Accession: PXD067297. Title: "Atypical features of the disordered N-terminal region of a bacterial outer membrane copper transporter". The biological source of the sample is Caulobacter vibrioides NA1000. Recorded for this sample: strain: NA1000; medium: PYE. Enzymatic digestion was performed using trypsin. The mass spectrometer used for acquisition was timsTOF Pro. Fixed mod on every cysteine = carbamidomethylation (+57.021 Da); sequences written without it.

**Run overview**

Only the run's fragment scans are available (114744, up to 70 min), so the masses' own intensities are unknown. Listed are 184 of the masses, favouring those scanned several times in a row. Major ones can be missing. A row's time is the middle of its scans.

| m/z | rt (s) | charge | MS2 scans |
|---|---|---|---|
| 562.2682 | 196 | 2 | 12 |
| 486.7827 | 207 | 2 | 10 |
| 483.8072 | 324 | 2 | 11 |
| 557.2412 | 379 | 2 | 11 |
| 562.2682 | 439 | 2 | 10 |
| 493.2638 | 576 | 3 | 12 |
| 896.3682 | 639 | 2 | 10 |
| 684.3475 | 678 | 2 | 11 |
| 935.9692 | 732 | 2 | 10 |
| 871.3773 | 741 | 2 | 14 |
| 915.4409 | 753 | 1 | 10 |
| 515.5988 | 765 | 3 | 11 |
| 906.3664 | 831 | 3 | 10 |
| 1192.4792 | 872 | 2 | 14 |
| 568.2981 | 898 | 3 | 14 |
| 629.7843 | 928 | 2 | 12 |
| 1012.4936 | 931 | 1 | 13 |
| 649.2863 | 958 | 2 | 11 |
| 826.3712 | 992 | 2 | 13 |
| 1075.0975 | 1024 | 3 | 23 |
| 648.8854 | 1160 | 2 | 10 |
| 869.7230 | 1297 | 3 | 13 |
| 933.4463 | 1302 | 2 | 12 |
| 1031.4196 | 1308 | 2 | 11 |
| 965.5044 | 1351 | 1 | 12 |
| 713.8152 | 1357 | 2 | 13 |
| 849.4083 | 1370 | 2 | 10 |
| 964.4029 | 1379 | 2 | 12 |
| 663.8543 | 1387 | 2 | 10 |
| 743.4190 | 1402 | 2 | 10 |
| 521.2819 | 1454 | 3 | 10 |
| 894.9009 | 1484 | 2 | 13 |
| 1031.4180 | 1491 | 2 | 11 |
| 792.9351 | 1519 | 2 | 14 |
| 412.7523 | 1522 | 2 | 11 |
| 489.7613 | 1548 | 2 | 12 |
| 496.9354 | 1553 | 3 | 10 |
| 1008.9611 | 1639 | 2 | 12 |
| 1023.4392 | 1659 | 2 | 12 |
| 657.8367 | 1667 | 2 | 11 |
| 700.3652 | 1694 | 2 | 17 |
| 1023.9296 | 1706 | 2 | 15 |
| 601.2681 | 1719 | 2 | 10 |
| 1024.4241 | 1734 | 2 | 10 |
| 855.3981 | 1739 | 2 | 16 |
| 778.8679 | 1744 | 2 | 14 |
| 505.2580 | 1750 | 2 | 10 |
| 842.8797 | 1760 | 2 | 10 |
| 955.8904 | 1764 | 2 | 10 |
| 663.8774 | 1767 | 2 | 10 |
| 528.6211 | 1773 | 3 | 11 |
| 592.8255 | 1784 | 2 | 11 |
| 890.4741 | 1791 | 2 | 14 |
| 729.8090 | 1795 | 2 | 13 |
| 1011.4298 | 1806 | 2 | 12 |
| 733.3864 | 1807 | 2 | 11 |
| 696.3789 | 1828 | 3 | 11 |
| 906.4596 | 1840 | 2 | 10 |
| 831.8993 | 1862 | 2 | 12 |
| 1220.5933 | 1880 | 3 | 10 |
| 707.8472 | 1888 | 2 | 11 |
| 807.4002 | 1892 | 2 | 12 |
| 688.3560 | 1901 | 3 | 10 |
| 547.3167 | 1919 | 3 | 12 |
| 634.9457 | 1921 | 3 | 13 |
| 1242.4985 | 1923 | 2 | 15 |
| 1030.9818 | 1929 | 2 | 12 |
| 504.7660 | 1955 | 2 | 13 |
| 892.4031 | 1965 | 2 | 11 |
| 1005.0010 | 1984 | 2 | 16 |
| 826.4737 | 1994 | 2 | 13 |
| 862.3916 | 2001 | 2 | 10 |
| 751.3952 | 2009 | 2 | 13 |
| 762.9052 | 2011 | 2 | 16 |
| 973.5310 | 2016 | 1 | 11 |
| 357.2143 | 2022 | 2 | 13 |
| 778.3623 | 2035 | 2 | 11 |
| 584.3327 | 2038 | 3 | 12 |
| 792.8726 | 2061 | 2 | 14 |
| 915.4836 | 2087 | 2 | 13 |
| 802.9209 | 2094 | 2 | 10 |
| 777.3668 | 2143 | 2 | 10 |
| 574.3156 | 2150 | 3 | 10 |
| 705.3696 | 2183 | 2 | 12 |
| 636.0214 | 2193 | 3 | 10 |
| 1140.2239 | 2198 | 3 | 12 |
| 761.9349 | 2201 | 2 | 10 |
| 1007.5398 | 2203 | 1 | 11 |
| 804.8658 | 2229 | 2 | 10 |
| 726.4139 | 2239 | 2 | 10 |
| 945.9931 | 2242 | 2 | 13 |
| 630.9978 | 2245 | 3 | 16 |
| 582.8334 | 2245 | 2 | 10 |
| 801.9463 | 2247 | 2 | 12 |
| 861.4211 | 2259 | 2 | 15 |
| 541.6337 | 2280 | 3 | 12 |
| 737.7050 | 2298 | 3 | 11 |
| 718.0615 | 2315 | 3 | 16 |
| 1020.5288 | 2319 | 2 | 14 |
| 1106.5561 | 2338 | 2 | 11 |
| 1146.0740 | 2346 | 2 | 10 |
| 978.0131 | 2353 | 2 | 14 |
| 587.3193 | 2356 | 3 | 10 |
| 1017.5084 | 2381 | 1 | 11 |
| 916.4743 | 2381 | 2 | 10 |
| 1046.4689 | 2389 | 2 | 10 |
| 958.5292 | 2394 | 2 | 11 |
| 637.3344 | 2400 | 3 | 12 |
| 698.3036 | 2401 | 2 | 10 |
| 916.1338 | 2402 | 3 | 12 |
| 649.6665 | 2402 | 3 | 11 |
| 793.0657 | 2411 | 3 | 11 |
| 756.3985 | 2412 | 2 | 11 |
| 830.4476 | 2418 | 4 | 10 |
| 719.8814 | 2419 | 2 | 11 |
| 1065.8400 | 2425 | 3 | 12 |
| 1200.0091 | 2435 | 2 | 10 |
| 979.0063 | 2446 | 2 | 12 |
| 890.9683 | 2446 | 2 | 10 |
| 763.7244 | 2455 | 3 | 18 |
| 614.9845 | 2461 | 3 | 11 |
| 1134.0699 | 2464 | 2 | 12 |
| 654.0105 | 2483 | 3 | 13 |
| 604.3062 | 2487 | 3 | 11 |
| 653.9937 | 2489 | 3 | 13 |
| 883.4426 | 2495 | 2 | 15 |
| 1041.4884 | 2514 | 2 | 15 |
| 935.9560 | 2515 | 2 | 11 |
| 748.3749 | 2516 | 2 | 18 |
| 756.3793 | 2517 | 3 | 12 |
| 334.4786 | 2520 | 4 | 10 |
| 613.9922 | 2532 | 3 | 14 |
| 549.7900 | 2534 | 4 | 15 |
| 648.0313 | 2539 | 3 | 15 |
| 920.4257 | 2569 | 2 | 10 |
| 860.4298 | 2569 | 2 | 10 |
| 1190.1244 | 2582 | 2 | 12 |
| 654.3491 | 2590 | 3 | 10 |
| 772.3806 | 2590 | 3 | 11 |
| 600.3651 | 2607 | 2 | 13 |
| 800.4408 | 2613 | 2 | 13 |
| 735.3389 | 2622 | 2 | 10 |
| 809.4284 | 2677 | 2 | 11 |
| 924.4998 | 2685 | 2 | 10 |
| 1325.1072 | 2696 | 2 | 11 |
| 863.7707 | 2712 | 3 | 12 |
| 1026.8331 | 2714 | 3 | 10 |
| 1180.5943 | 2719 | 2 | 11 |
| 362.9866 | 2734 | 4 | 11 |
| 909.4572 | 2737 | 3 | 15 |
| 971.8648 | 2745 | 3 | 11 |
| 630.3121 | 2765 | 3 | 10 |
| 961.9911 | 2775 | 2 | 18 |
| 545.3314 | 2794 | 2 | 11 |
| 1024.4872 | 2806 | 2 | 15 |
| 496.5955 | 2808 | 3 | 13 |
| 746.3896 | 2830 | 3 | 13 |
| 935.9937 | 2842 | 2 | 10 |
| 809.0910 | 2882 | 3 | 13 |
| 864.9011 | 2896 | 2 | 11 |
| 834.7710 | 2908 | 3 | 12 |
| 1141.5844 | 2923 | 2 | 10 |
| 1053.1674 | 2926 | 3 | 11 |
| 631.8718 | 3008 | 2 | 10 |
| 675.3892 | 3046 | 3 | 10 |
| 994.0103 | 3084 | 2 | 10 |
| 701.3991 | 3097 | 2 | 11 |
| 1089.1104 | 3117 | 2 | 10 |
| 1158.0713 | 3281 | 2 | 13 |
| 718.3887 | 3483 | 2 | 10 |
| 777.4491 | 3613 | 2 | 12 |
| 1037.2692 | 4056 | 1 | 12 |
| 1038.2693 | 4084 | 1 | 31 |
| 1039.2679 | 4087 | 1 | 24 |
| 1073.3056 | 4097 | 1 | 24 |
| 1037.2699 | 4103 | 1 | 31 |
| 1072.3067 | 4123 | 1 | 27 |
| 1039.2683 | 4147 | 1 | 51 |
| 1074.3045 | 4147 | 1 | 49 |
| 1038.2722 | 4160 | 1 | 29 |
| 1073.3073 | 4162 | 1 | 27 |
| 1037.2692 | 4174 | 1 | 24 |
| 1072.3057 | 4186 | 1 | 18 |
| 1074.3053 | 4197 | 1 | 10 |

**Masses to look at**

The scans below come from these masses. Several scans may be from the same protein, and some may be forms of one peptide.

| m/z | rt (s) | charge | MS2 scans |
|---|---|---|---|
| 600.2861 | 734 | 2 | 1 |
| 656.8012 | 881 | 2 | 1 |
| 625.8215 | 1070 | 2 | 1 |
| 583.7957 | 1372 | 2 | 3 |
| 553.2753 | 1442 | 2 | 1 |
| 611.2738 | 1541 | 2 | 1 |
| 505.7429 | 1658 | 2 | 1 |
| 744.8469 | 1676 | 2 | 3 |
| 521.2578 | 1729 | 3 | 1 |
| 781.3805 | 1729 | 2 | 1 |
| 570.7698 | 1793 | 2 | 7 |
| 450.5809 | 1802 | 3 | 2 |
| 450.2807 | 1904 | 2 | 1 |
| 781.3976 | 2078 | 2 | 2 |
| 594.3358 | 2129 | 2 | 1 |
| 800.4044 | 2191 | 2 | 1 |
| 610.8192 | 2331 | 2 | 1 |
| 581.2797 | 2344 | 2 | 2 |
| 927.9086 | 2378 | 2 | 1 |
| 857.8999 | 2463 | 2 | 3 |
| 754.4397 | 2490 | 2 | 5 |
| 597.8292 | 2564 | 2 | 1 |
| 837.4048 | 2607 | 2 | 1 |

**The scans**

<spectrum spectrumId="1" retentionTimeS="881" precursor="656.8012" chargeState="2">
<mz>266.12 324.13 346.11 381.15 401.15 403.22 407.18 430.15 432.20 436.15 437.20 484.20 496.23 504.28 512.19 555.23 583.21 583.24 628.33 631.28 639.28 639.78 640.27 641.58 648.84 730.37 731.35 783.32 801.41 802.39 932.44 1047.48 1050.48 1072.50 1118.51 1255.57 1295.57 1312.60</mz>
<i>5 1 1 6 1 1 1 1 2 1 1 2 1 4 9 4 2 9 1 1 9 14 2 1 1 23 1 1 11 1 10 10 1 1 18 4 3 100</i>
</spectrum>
Fragment assignments: 266.12 (b3); 324.13 (int HAD); 381.15 (b4); 484.20 (a5); 496.23 (b10-H2O^2); 504.28 (y4); 512.19 (b5); 555.23 (a6); 583.24 (b6); 730.37 (y6); 801.41 (y7); 932.44 (y8); 1047.48 (y9); 1118.51 (y10); 1255.57 (y11); 1312.60 (precursor)
ID: GHADMAPETVER (almost certain)
From: PurR-family transcriptional regulator (CCNA_00609, A0A0H3C549)

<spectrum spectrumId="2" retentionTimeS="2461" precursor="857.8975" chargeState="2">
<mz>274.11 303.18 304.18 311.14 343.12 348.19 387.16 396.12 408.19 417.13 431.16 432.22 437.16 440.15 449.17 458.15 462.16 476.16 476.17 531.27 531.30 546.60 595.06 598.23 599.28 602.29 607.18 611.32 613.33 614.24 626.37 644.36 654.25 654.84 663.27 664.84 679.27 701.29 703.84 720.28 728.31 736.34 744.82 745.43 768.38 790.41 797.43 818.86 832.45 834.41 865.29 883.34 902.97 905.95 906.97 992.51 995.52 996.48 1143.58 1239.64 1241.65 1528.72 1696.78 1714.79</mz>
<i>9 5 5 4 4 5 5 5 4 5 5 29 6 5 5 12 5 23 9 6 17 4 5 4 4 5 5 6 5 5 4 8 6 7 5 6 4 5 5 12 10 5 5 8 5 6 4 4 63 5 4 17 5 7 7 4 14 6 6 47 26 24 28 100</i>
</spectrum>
Fragment assignments: 274.11 (b3); 303.18 (y3); 311.14 (int FY); 408.19 (int PFY); 432.22 (y4); 458.15 (b5-H2O); 476.16 (b5); 611.32 (y11-H2O^2); 626.37 (y6-H2O); 644.36 (y6); 654.84 (y12-H2O^2); 720.28 (b7); 745.43 (y7); 832.45 (y8); 883.34 (b8); 995.52 (y9); 1239.64 (y11); 1528.72 (y14); 1714.79 (precursor)
ID: GESDSPFYSTLVEAGR (almost certain)
From: Choline dehydrogenase (CCNA_02725, A0A0H3CBD0)

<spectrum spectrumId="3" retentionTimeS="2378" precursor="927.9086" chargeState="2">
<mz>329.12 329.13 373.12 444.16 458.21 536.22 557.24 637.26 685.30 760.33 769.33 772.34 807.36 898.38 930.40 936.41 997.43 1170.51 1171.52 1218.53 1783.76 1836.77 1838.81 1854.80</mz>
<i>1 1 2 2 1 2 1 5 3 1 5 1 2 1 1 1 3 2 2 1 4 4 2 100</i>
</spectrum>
Fragment assignments: 329.13 (b3); 444.16 (b4); 536.22 (y4); 557.24 (b5); 637.26 (y5); 685.30 (b6); 772.34 (b7); 807.36 (y7); 936.41 (y8); 1170.51 (y10); 1171.52 (y10 iso1); 1218.53 (b11); 1783.76 (y15); 1854.80 (precursor)
ID: APCDLQSFEAVTMDDR (almost certain)
From: PurR-family transcriptional regulator (CCNA_00609, A0A0H3C549)

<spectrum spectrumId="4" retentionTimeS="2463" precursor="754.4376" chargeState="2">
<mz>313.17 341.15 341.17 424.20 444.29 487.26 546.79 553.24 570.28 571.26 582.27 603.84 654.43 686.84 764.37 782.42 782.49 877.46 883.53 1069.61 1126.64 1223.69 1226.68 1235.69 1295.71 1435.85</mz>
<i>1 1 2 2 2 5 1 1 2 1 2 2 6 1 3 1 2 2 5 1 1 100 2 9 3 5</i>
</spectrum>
Fragment assignments: -
ID: none found

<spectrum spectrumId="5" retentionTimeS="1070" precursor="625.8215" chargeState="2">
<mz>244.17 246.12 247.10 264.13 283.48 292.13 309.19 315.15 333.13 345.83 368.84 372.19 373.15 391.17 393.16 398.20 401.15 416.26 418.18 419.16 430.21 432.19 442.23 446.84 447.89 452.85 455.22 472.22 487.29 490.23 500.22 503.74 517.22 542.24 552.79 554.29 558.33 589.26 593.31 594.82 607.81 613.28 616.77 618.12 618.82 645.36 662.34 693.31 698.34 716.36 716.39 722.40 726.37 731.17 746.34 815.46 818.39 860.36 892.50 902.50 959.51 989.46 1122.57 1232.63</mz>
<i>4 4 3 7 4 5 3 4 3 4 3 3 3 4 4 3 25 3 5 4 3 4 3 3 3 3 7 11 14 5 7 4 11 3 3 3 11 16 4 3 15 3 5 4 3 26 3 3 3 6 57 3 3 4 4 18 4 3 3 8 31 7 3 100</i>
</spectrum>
Fragment assignments: 244.17 (y2); 264.13 (a2); 292.13 (b2); 418.18 (b4-H2O); 419.16 (b4-NH3); 487.29 (y5); 552.79 (y12-H2O^2); 558.33 (y6); 589.26 (b6-NH3); 645.36 (y7); 693.31 (b7); 716.39 (y8); 746.34 (b8-H2O); 815.46 (y9); 902.50 (y10); 959.51 (y11); 989.46 (b11-H2O); 1122.57 (y12)
ID: QYGSVASAAATPK (almost certain)
From: protein O-GlcNAc transferase (CCNA_00118, A0A0H3C4I9)

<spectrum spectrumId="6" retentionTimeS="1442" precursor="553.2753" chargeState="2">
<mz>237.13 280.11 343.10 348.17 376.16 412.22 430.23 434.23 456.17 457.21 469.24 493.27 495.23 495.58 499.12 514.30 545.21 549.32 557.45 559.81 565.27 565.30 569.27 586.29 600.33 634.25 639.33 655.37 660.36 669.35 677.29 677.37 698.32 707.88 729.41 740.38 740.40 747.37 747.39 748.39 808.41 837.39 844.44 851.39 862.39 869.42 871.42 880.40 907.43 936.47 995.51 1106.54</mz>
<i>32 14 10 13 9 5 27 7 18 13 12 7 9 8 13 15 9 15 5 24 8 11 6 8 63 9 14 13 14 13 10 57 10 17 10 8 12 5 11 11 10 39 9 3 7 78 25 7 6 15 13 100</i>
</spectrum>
Fragment assignments: 237.13 (b2); 348.17 (b3-H2O); 376.16 (y3-NH3); 457.21 (b8-H2O^2); 639.33 (y5); 740.38 (y6); 851.39 (y7-H2O); 869.42 (y7)
ID: HVETFVSMR (highly likely)
From: PurR-family transcriptional regulator (CCNA_00609, A0A0H3C549)

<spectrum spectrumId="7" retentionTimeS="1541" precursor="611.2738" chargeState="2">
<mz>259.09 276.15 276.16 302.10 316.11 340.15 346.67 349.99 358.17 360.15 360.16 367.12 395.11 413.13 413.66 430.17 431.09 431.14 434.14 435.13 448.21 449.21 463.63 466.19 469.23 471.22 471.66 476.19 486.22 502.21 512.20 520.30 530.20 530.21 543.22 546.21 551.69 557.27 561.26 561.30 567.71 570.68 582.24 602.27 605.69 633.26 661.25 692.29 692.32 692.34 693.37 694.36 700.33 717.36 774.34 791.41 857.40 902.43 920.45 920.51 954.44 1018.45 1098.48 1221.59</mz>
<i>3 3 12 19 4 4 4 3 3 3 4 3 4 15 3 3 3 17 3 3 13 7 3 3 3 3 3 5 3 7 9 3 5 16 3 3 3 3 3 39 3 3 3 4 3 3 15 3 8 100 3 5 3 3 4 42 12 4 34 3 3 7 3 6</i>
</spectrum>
Fragment assignments: 259.09 (int EE); 276.16 (y2); 302.10 (b3); 346.67 (y6^2); 413.13 (b4-H2O); 431.14 (b4); 448.21 (y4); 502.21 (a5); 512.20 (b5-H2O); 530.21 (b5); 561.30 (y5); 602.27 (precursor-H2O^2); 661.25 (b6); 692.34 (y6); 774.34 (b7); 791.41 (y7); 902.43 (y8-H2O); 920.45 (y8)
ID: DGEEVMLGDTR (almost certain)
From: Hydroxyacylglutathione hydrolase (gloB, A0A0H3C4Z8)

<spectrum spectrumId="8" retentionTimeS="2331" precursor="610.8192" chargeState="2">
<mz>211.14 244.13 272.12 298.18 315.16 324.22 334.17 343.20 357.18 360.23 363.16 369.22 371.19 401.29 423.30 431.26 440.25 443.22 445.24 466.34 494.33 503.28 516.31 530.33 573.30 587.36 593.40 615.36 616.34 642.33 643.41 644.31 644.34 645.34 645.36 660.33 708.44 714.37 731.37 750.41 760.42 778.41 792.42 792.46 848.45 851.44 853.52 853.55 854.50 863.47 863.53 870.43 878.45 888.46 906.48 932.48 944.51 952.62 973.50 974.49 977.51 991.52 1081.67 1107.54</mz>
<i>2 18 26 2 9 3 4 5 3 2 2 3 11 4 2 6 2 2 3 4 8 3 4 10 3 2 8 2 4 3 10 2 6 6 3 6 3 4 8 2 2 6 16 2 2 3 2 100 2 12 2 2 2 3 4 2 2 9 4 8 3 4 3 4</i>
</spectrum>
Fragment assignments: 244.13 (y2); 315.16 (y3); 334.17 (b3); 443.22 (y4); 750.41 (a7); 778.41 (b7); 870.43 (y8-NH3); 888.46 (b8-H2O); 906.48 (b8); 974.49 (y9); 977.51 (b9)
ID: FVSPIAYQAPQ (almost certain)
From: SCO1/SenC family protein (CCNA_03618, A0A0H3CC20)

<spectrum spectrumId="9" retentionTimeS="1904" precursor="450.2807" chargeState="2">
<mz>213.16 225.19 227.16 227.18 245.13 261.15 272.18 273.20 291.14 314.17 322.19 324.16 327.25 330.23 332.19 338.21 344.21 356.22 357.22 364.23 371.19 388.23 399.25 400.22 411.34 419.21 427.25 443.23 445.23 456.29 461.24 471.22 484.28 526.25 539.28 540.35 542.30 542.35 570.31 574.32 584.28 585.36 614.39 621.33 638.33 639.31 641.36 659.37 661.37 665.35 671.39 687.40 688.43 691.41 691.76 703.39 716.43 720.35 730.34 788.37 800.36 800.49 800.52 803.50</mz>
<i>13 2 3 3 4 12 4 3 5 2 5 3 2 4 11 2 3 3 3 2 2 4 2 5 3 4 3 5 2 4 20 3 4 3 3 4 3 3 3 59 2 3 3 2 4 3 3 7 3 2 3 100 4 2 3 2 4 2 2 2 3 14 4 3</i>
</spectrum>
Fragment assignments: 213.16 (b2); 261.15 (y3); 332.19 (y4); 338.21 (int LLE-H2O); 344.21 (y7^2); 356.22 (int LLE); 371.19 (int LEAG); 443.23 (y5-H2O); 461.24 (y5); 574.32 (y6); 687.40 (y7); 800.49 (y8)
ID: VLLLEAGGK (almost certain)
From: Choline dehydrogenase (CCNA_02725, A0A0H3CBD0)

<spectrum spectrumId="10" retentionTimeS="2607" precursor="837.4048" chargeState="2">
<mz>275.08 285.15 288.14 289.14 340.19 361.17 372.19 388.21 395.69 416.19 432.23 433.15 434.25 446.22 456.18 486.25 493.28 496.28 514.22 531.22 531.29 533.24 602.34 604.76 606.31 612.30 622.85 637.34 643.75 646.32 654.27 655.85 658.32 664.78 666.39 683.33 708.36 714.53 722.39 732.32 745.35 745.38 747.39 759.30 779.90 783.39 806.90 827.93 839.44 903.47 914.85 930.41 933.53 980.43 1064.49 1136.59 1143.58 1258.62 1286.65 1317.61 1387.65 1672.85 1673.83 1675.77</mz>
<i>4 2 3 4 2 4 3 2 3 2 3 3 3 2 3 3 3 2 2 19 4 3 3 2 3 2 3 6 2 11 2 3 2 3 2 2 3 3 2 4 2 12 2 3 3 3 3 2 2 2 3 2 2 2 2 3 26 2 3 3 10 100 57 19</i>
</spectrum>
Fragment assignments: 288.14 (b3); 531.22 (b6); 531.29 (y4); 646.32 (y5); 658.32 (y12^2); 745.38 (y6); 759.30 (b8); 1143.58 (y10); 1258.62 (y11)
ID: MGVAGDPMAVVDDQLR (almost certain)
From: Choline dehydrogenase (CCNA_02725, A0A0H3CBD0)

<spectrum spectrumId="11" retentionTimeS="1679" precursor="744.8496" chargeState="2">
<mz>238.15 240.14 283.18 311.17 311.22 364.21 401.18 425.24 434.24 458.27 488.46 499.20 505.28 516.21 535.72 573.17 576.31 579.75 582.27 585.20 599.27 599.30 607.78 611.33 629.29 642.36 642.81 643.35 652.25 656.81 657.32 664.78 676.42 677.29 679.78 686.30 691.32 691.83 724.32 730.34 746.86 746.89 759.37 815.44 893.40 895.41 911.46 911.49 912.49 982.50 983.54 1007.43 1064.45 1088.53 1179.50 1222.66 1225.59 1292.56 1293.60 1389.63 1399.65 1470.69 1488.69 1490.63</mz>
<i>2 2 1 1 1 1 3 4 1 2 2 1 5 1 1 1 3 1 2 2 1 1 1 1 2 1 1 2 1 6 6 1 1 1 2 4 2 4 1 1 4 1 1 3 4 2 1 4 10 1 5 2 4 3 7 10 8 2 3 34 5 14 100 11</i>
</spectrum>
Fragment assignments: 401.18 (y4); 425.24 (b4); 516.21 (y5); 629.29 (y6); 656.81 (b13^2); 686.30 (y14-H2O^2); 691.32 (b14-H2O^2); 691.83 (b14-H2O^2 iso1); 730.34 (y7); 759.37 (b8); 893.40 (y8); 1007.43 (y10); 1064.45 (y11); 1088.53 (b11); 1179.50 (y12); 1225.59 (b12); 1292.56 (y13); 1389.63 (y14); 1399.65 (b14); 1488.69 (precursor)
ID: VPLDGGGYTIDHSSA (almost certain)
From: SCO1/SenC family protein (CCNA_03618, A0A0H3CC20)

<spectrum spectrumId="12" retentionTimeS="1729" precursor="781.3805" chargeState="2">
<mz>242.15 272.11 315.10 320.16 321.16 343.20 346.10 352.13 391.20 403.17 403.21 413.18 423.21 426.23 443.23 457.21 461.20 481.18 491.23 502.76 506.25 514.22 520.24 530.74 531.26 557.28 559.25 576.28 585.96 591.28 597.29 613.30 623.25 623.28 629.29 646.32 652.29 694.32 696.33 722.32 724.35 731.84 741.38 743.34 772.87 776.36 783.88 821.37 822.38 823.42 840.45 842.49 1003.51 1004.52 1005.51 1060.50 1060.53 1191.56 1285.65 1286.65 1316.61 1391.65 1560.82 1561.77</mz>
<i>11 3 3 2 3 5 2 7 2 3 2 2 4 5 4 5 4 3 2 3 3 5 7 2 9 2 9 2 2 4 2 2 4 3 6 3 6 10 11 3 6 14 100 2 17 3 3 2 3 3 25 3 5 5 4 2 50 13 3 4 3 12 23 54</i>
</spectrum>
Fragment assignments: 242.15 (b3); 352.13 (int MGY); 531.26 (a6); 559.25 (b6); 576.28 (b11-H2O^2); 652.29 (y11-NH3^2); 694.32 (b13^2); 696.33 (y12^2); 722.32 (b7); 724.35 (y6-NH3); 731.84 (y13^2); 741.38 (y6); 772.87 (precursor-NH3^2); 823.42 (y7-NH3); 840.45 (y7); 1003.51 (y8); 1060.53 (y9); 1191.56 (y10); 1316.61 (b12); 1391.65 (y12)
ID: VAAEMGYVPNHFAR (almost certain)
From: PurR-family transcriptional regulator (CCNA_00609, A0A0H3C549)

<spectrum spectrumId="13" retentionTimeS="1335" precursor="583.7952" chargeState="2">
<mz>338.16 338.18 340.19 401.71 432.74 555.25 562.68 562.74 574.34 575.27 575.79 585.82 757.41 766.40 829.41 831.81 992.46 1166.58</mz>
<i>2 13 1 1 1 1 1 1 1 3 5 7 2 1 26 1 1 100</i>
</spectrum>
Fragment assignments: 338.18 (y2); 575.27 (precursor-NH3^2); 766.40 (y6); 829.41 (b7); 992.46 (b8); 1166.58 (precursor)
ID: RDELLSDYR (highly likely)
From: PurR-family transcriptional regulator (CCNA_00609, A0A0H3C549)

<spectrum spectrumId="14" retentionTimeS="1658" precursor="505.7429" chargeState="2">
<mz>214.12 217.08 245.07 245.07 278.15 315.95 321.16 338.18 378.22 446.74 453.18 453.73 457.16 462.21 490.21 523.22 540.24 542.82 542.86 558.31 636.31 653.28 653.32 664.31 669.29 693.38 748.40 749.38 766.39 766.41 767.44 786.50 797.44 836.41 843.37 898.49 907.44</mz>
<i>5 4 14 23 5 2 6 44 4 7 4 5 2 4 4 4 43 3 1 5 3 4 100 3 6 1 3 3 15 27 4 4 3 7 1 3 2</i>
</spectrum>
Fragment assignments: 217.08 (a2); 245.07 (b2); 321.16 (y2-NH3); 338.18 (y2); 523.22 (y4-NH3); 540.24 (y4); 636.31 (y5-NH3); 653.32 (y5); 748.40 (y6-H2O); 749.38 (y6-NH3); 766.41 (y6)
ID: DELLSDYR (almost certain)
From: PurR-family transcriptional regulator (CCNA_00609, A0A0H3C549)

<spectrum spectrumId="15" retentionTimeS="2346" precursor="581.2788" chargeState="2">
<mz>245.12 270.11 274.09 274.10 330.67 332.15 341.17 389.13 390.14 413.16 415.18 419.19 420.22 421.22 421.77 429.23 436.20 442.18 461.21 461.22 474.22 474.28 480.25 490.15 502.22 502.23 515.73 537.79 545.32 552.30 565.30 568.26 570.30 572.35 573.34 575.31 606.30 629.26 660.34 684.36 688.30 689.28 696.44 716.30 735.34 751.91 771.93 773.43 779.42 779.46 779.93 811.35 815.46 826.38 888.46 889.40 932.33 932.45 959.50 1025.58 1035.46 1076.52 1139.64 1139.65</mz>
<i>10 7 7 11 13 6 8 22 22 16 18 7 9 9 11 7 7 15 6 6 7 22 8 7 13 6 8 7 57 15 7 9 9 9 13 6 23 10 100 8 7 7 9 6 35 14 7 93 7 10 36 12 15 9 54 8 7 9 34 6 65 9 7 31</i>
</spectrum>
Fragment assignments: 274.10 (b3); 330.67 (y5^2); 389.13 (b4); 415.18 (int DADL); 474.28 (y3); 480.25 (y8^2); 502.22 (b5); 545.32 (y4); 660.34 (y5); 773.43 (y6); 888.46 (y7); 959.50 (y8)
ID: SDADLDAWIR (almost certain)
From: Choline dehydrogenase (CCNA_02725, A0A0H3CBD0)

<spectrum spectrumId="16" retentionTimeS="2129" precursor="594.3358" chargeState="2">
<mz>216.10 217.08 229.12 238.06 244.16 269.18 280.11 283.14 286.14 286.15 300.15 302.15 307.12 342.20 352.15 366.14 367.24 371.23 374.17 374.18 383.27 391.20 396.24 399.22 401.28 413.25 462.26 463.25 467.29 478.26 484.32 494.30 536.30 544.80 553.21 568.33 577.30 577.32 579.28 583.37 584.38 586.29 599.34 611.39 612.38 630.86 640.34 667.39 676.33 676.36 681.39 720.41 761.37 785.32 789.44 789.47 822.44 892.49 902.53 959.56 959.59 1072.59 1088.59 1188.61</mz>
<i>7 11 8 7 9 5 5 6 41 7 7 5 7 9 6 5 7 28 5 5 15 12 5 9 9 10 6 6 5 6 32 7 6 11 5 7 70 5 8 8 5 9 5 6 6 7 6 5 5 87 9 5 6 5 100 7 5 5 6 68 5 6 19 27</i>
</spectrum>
Fragment assignments: 217.08 (int SE); 229.12 (b2); 286.14 (b3); 286.15 (y2-H2O); 300.15 (int EGL); 371.23 (a4); 374.17 (y3-NH3); 383.27 (int GLLV); 391.20 (y3); 399.22 (b4); 494.30 (b5-H2O); 544.80 (y10^2); 577.30 (y5); 611.39 (b6); 676.36 (y6); 789.44 (y7); 902.53 (y8); 959.56 (y9); 1088.59 (y10)
ID: VEGLLVSVSER (almost certain)
From: PurR-family transcriptional regulator (CCNA_00609, A0A0H3C549)

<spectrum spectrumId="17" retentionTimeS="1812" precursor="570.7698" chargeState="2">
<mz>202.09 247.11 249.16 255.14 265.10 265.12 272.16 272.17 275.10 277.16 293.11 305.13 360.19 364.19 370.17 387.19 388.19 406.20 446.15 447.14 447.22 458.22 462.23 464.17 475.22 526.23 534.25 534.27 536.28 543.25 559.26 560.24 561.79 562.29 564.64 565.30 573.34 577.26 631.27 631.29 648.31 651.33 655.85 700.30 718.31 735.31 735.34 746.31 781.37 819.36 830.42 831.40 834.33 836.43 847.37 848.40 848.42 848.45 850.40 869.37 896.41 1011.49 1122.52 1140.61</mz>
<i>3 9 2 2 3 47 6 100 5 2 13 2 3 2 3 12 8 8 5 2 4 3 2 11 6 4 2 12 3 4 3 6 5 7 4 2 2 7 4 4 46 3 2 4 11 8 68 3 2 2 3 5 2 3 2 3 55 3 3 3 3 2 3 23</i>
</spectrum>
Fragment assignments: 255.14 (y2-NH3); 265.12 (a2); 272.17 (y2); 275.10 (b2-H2O); 293.11 (b2); 364.19 (int YLS); 370.17 (y3-NH3); 388.19 (b3-H2O); 406.20 (b3); 462.23 (int LSNF); 464.17 (int SNFD); 475.22 (b4-H2O); 534.27 (y4); 631.29 (y5-NH3); 648.31 (y5); 718.31 (y6-NH3); 735.34 (y6); 830.42 (y7-H2O); 831.40 (y7-NH3); 848.42 (y7); 869.37 (b7); 1011.49 (y8)
ID: EYLSNFDPR (almost certain)
From: SCO1/SenC family protein (CCNA_03618, A0A0H3CC20)

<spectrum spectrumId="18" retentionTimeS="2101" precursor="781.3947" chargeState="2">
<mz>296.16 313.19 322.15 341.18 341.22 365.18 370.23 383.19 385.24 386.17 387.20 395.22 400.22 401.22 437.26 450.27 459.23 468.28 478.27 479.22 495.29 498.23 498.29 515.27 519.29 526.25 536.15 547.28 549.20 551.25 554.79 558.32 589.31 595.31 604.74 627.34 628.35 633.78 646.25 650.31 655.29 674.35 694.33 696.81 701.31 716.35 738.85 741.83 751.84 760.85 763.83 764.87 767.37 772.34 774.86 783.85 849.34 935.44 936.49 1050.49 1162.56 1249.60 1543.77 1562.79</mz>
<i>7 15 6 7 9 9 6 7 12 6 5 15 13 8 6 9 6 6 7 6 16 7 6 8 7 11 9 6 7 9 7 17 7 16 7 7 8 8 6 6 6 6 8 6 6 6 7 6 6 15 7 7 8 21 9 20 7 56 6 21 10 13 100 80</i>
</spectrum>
Fragment assignments: 296.16 (b3-NH3); 313.19 (b3); 383.19 (b4-NH3); 385.24 (int ALSL); 395.22 (y3); 400.22 (b4); 459.23 (y8-H2O^2); 495.29 (b5-H2O); 595.31 (y5); 627.34 (b6); 935.44 (y8); 1162.56 (y10); 1249.60 (y11)
ID: QALSLNPQDAETFK (highly likely)
From: protein O-GlcNAc transferase (CCNA_00118, A0A0H3C4I9)

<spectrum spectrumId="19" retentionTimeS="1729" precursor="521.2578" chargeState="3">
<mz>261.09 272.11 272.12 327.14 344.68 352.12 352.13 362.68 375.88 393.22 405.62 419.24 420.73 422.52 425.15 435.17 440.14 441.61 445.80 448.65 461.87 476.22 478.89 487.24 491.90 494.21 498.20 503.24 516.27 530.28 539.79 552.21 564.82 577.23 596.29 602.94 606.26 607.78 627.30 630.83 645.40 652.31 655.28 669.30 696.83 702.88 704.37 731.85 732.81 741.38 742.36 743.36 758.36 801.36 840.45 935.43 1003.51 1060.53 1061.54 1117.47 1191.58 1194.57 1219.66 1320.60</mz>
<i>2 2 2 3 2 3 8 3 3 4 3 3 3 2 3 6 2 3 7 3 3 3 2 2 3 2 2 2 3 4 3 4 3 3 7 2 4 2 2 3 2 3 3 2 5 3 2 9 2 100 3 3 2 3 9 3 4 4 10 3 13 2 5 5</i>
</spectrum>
The same neutral mass as scan 12, at another charge and at about the same time. Shared peaks include scan 12's y6, y7, y8, y9, y10 and y13^2.
Fragment assignments: 272.12 (int AAE); 352.13 (int MGY); 362.68 (y6-NH3^2); 393.22 (y3); 420.73 (y7^2); 530.28 (y4); 596.29 (y10^2); 627.30 (y5-NH3); 731.85 (y13^2); 741.38 (y6); 840.45 (y7); 1003.51 (y8); 1060.53 (y9); 1191.58 (y10); 1320.60 (y11)
ID: VAAEMGYVPNHFAR (almost certain)
From: PurR-family transcriptional regulator (CCNA_00609, A0A0H3C549)

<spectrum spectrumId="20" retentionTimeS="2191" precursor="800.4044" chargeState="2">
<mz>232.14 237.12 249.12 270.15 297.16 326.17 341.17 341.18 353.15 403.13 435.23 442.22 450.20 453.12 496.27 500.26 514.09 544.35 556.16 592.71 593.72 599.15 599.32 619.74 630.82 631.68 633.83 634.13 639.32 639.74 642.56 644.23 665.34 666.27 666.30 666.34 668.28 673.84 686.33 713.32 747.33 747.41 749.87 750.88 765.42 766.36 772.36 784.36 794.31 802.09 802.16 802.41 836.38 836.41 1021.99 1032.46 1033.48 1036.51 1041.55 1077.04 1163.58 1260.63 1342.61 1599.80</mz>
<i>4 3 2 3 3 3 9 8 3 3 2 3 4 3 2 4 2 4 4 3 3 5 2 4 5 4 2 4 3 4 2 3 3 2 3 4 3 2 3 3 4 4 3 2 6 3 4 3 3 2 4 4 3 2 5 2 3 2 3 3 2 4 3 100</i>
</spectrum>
Fragment assignments: 232.14 (y2); 270.15 (b3); 341.18 (b4); 666.34 (b7); 747.41 (b8-H2O); 749.87 (y14^2); 765.42 (b8); 1032.46 (y9-NH3); 1599.80 (precursor)
ID: TPAAPLDVPVYEDGR (highly likely)
From: Choline dehydrogenase (CCNA_02725, A0A0H3CBD0)

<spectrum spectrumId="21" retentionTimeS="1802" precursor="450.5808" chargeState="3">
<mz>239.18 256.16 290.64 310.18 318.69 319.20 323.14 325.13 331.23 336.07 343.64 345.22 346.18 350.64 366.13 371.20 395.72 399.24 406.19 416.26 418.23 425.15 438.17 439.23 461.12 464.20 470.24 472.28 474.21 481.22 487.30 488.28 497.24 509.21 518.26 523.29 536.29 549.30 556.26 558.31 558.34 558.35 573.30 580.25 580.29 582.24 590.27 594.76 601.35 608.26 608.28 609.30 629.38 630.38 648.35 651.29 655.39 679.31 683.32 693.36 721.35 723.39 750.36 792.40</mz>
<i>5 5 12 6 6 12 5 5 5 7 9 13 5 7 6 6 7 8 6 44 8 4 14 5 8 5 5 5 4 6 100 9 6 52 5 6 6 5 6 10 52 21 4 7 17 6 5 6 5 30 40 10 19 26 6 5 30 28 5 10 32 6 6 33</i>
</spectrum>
Fragment assignments: 323.14 (b4); 345.22 (y3); 399.24 (y4-NH3); 416.26 (y4); 438.17 (b5); 481.22 (a6); 487.30 (y5); 509.21 (b6); 558.34 (y6); 580.29 (a7); 590.27 (b7-H2O); 608.28 (b7); 629.38 (y7); 693.36 (a8); 721.35 (b8); 792.40 (b9)
ID: GGAHDAVLAAAALGR (almost certain)
From: PurR-family transcriptional regulator (CCNA_00609, A0A0H3C549)

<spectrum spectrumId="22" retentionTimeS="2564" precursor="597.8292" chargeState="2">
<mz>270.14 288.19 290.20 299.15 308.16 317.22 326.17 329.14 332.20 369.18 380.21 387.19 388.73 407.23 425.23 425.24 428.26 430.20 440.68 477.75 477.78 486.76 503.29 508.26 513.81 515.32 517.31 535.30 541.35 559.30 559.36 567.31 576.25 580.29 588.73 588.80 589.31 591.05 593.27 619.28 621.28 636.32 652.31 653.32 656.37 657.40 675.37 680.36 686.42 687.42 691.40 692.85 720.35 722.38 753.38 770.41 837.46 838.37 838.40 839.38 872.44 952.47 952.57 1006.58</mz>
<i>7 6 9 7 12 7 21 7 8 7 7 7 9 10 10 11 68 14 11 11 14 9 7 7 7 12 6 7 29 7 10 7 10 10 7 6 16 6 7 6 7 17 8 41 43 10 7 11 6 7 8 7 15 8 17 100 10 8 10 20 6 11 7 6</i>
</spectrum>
Fragment assignments: -
ID: no reliable match

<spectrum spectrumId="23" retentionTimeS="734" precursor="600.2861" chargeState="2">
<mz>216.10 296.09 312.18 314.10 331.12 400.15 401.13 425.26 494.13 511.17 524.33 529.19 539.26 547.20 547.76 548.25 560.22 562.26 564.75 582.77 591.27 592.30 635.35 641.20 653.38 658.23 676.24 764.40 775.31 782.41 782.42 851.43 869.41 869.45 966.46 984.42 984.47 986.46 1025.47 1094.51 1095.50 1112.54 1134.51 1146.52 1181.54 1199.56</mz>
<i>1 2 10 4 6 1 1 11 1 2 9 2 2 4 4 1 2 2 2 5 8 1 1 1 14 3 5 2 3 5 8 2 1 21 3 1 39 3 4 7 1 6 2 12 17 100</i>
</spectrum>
Fragment assignments: 216.10 (b2); 312.18 (y2); 314.10 (b3-NH3); 331.12 (b3); 400.15 (b4-H2O); 401.13 (b4-NH3); 425.26 (y3); 524.33 (y4); 529.19 (b5-H2O); 547.20 (b5); 547.76 (y9-H2O^2); 548.25 (y9-NH3^2); 591.27 (precursor-H2O^2); 635.35 (y5-H2O); 653.38 (y5); 658.23 (b6-H2O); 676.24 (b6); 764.40 (y6-H2O); 775.31 (b7); 782.42 (y6); 851.43 (y7-H2O); 869.45 (y7); 966.46 (y8-H2O); 984.47 (y8); 1025.47 (b9); 1094.51 (y9-H2O); 1095.50 (y9-NH3); 1112.54 (y9); 1199.56 (precursor)
ID: SQDSEEVIHR (almost certain)
From: Guanylate kinase (gmk, Q9A7N9)

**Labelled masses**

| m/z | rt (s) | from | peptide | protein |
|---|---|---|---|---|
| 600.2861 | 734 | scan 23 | SQDSEEVIHR | gmk |
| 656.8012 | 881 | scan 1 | GHADMAPETVER | PurR-family transcriptional regulator (A0A0H3C549) |
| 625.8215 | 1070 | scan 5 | QYGSVASAAATPK | protein O-GlcNAc transferase (A0A0H3C4I9) |
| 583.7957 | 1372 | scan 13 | RDELLSDYR | PurR-family transcriptional regulator (A0A0H3C549) |
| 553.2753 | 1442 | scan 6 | HVETFVSMR | PurR-family transcriptional regulator (A0A0H3C549) |
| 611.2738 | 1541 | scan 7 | DGEEVMLGDTR | gloB |
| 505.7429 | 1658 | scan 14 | DELLSDYR | PurR-family transcriptional regulator (A0A0H3C549) |
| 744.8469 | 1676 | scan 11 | VPLDGGGYTIDHSSA | SCO1/SenC family protein (A0A0H3CC20) |
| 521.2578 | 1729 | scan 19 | VAAEMGYVPNHFAR | PurR-family transcriptional regulator (A0A0H3C549) |
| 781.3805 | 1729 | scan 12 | VAAEMGYVPNHFAR | PurR-family transcriptional regulator (A0A0H3C549) |
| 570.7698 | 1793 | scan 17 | EYLSNFDPR | SCO1/SenC family protein (A0A0H3CC20) |
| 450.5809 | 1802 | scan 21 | GGAHDAVLAAAALGR | PurR-family transcriptional regulator (A0A0H3C549) |
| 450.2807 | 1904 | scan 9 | VLLLEAGGK | Choline dehydrogenase (A0A0H3CBD0) |
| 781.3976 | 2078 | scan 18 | QALSLNPQDAETFK | protein O-GlcNAc transferase (A0A0H3C4I9) |
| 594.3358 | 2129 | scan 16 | VEGLLVSVSER | PurR-family transcriptional regulator (A0A0H3C549) |
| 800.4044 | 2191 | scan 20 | TPAAPLDVPVYEDGR | Choline dehydrogenase (A0A0H3CBD0) |
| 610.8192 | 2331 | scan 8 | FVSPIAYQAPQ | SCO1/SenC family protein (A0A0H3CC20) |
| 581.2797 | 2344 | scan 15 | SDADLDAWIR | Choline dehydrogenase (A0A0H3CBD0) |
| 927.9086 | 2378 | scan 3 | APCDLQSFEAVTMDDR | PurR-family transcriptional regulator (A0A0H3C549) |
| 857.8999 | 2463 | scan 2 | GESDSPFYSTLVEAGR | Choline dehydrogenase (A0A0H3CBD0) |
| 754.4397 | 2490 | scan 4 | unlabelled | - |
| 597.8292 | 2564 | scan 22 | unlabelled | - |
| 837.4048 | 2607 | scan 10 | MGVAGDPMAVVDDQLR | Choline dehydrogenase (A0A0H3CBD0) |

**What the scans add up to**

- Scans 1, 3, 6, 12, 13, 14, 16, 19 and 21: 8 peptides of PurR-family transcriptional regulator (CCNA_00609, A0A0H3C549). These scans cover residues 31-42, 46-59, 115-143 and 158-188 of its 348 residues.
- Scans 2, 9, 10, 15 and 20: 5 peptides of Choline dehydrogenase (CCNA_02725, A0A0H3CBD0). These scans cover residues 32-40, 151-166, 455-464, 479-494 and 536-550 of its 555 residues.
- Scans 5 and 18: 2 peptides of protein O-GlcNAc transferase (CCNA_00118, A0A0H3C4I9). These scans cover residues 182-195 and 354-366 of its 747 residues.
- Scans 8, 11 and 17: 3 peptides of SCO1/SenC family protein (CCNA_03618, A0A0H3CC20). These scans cover residues 111-119, 144-158 and 168-178 of its 190 residues.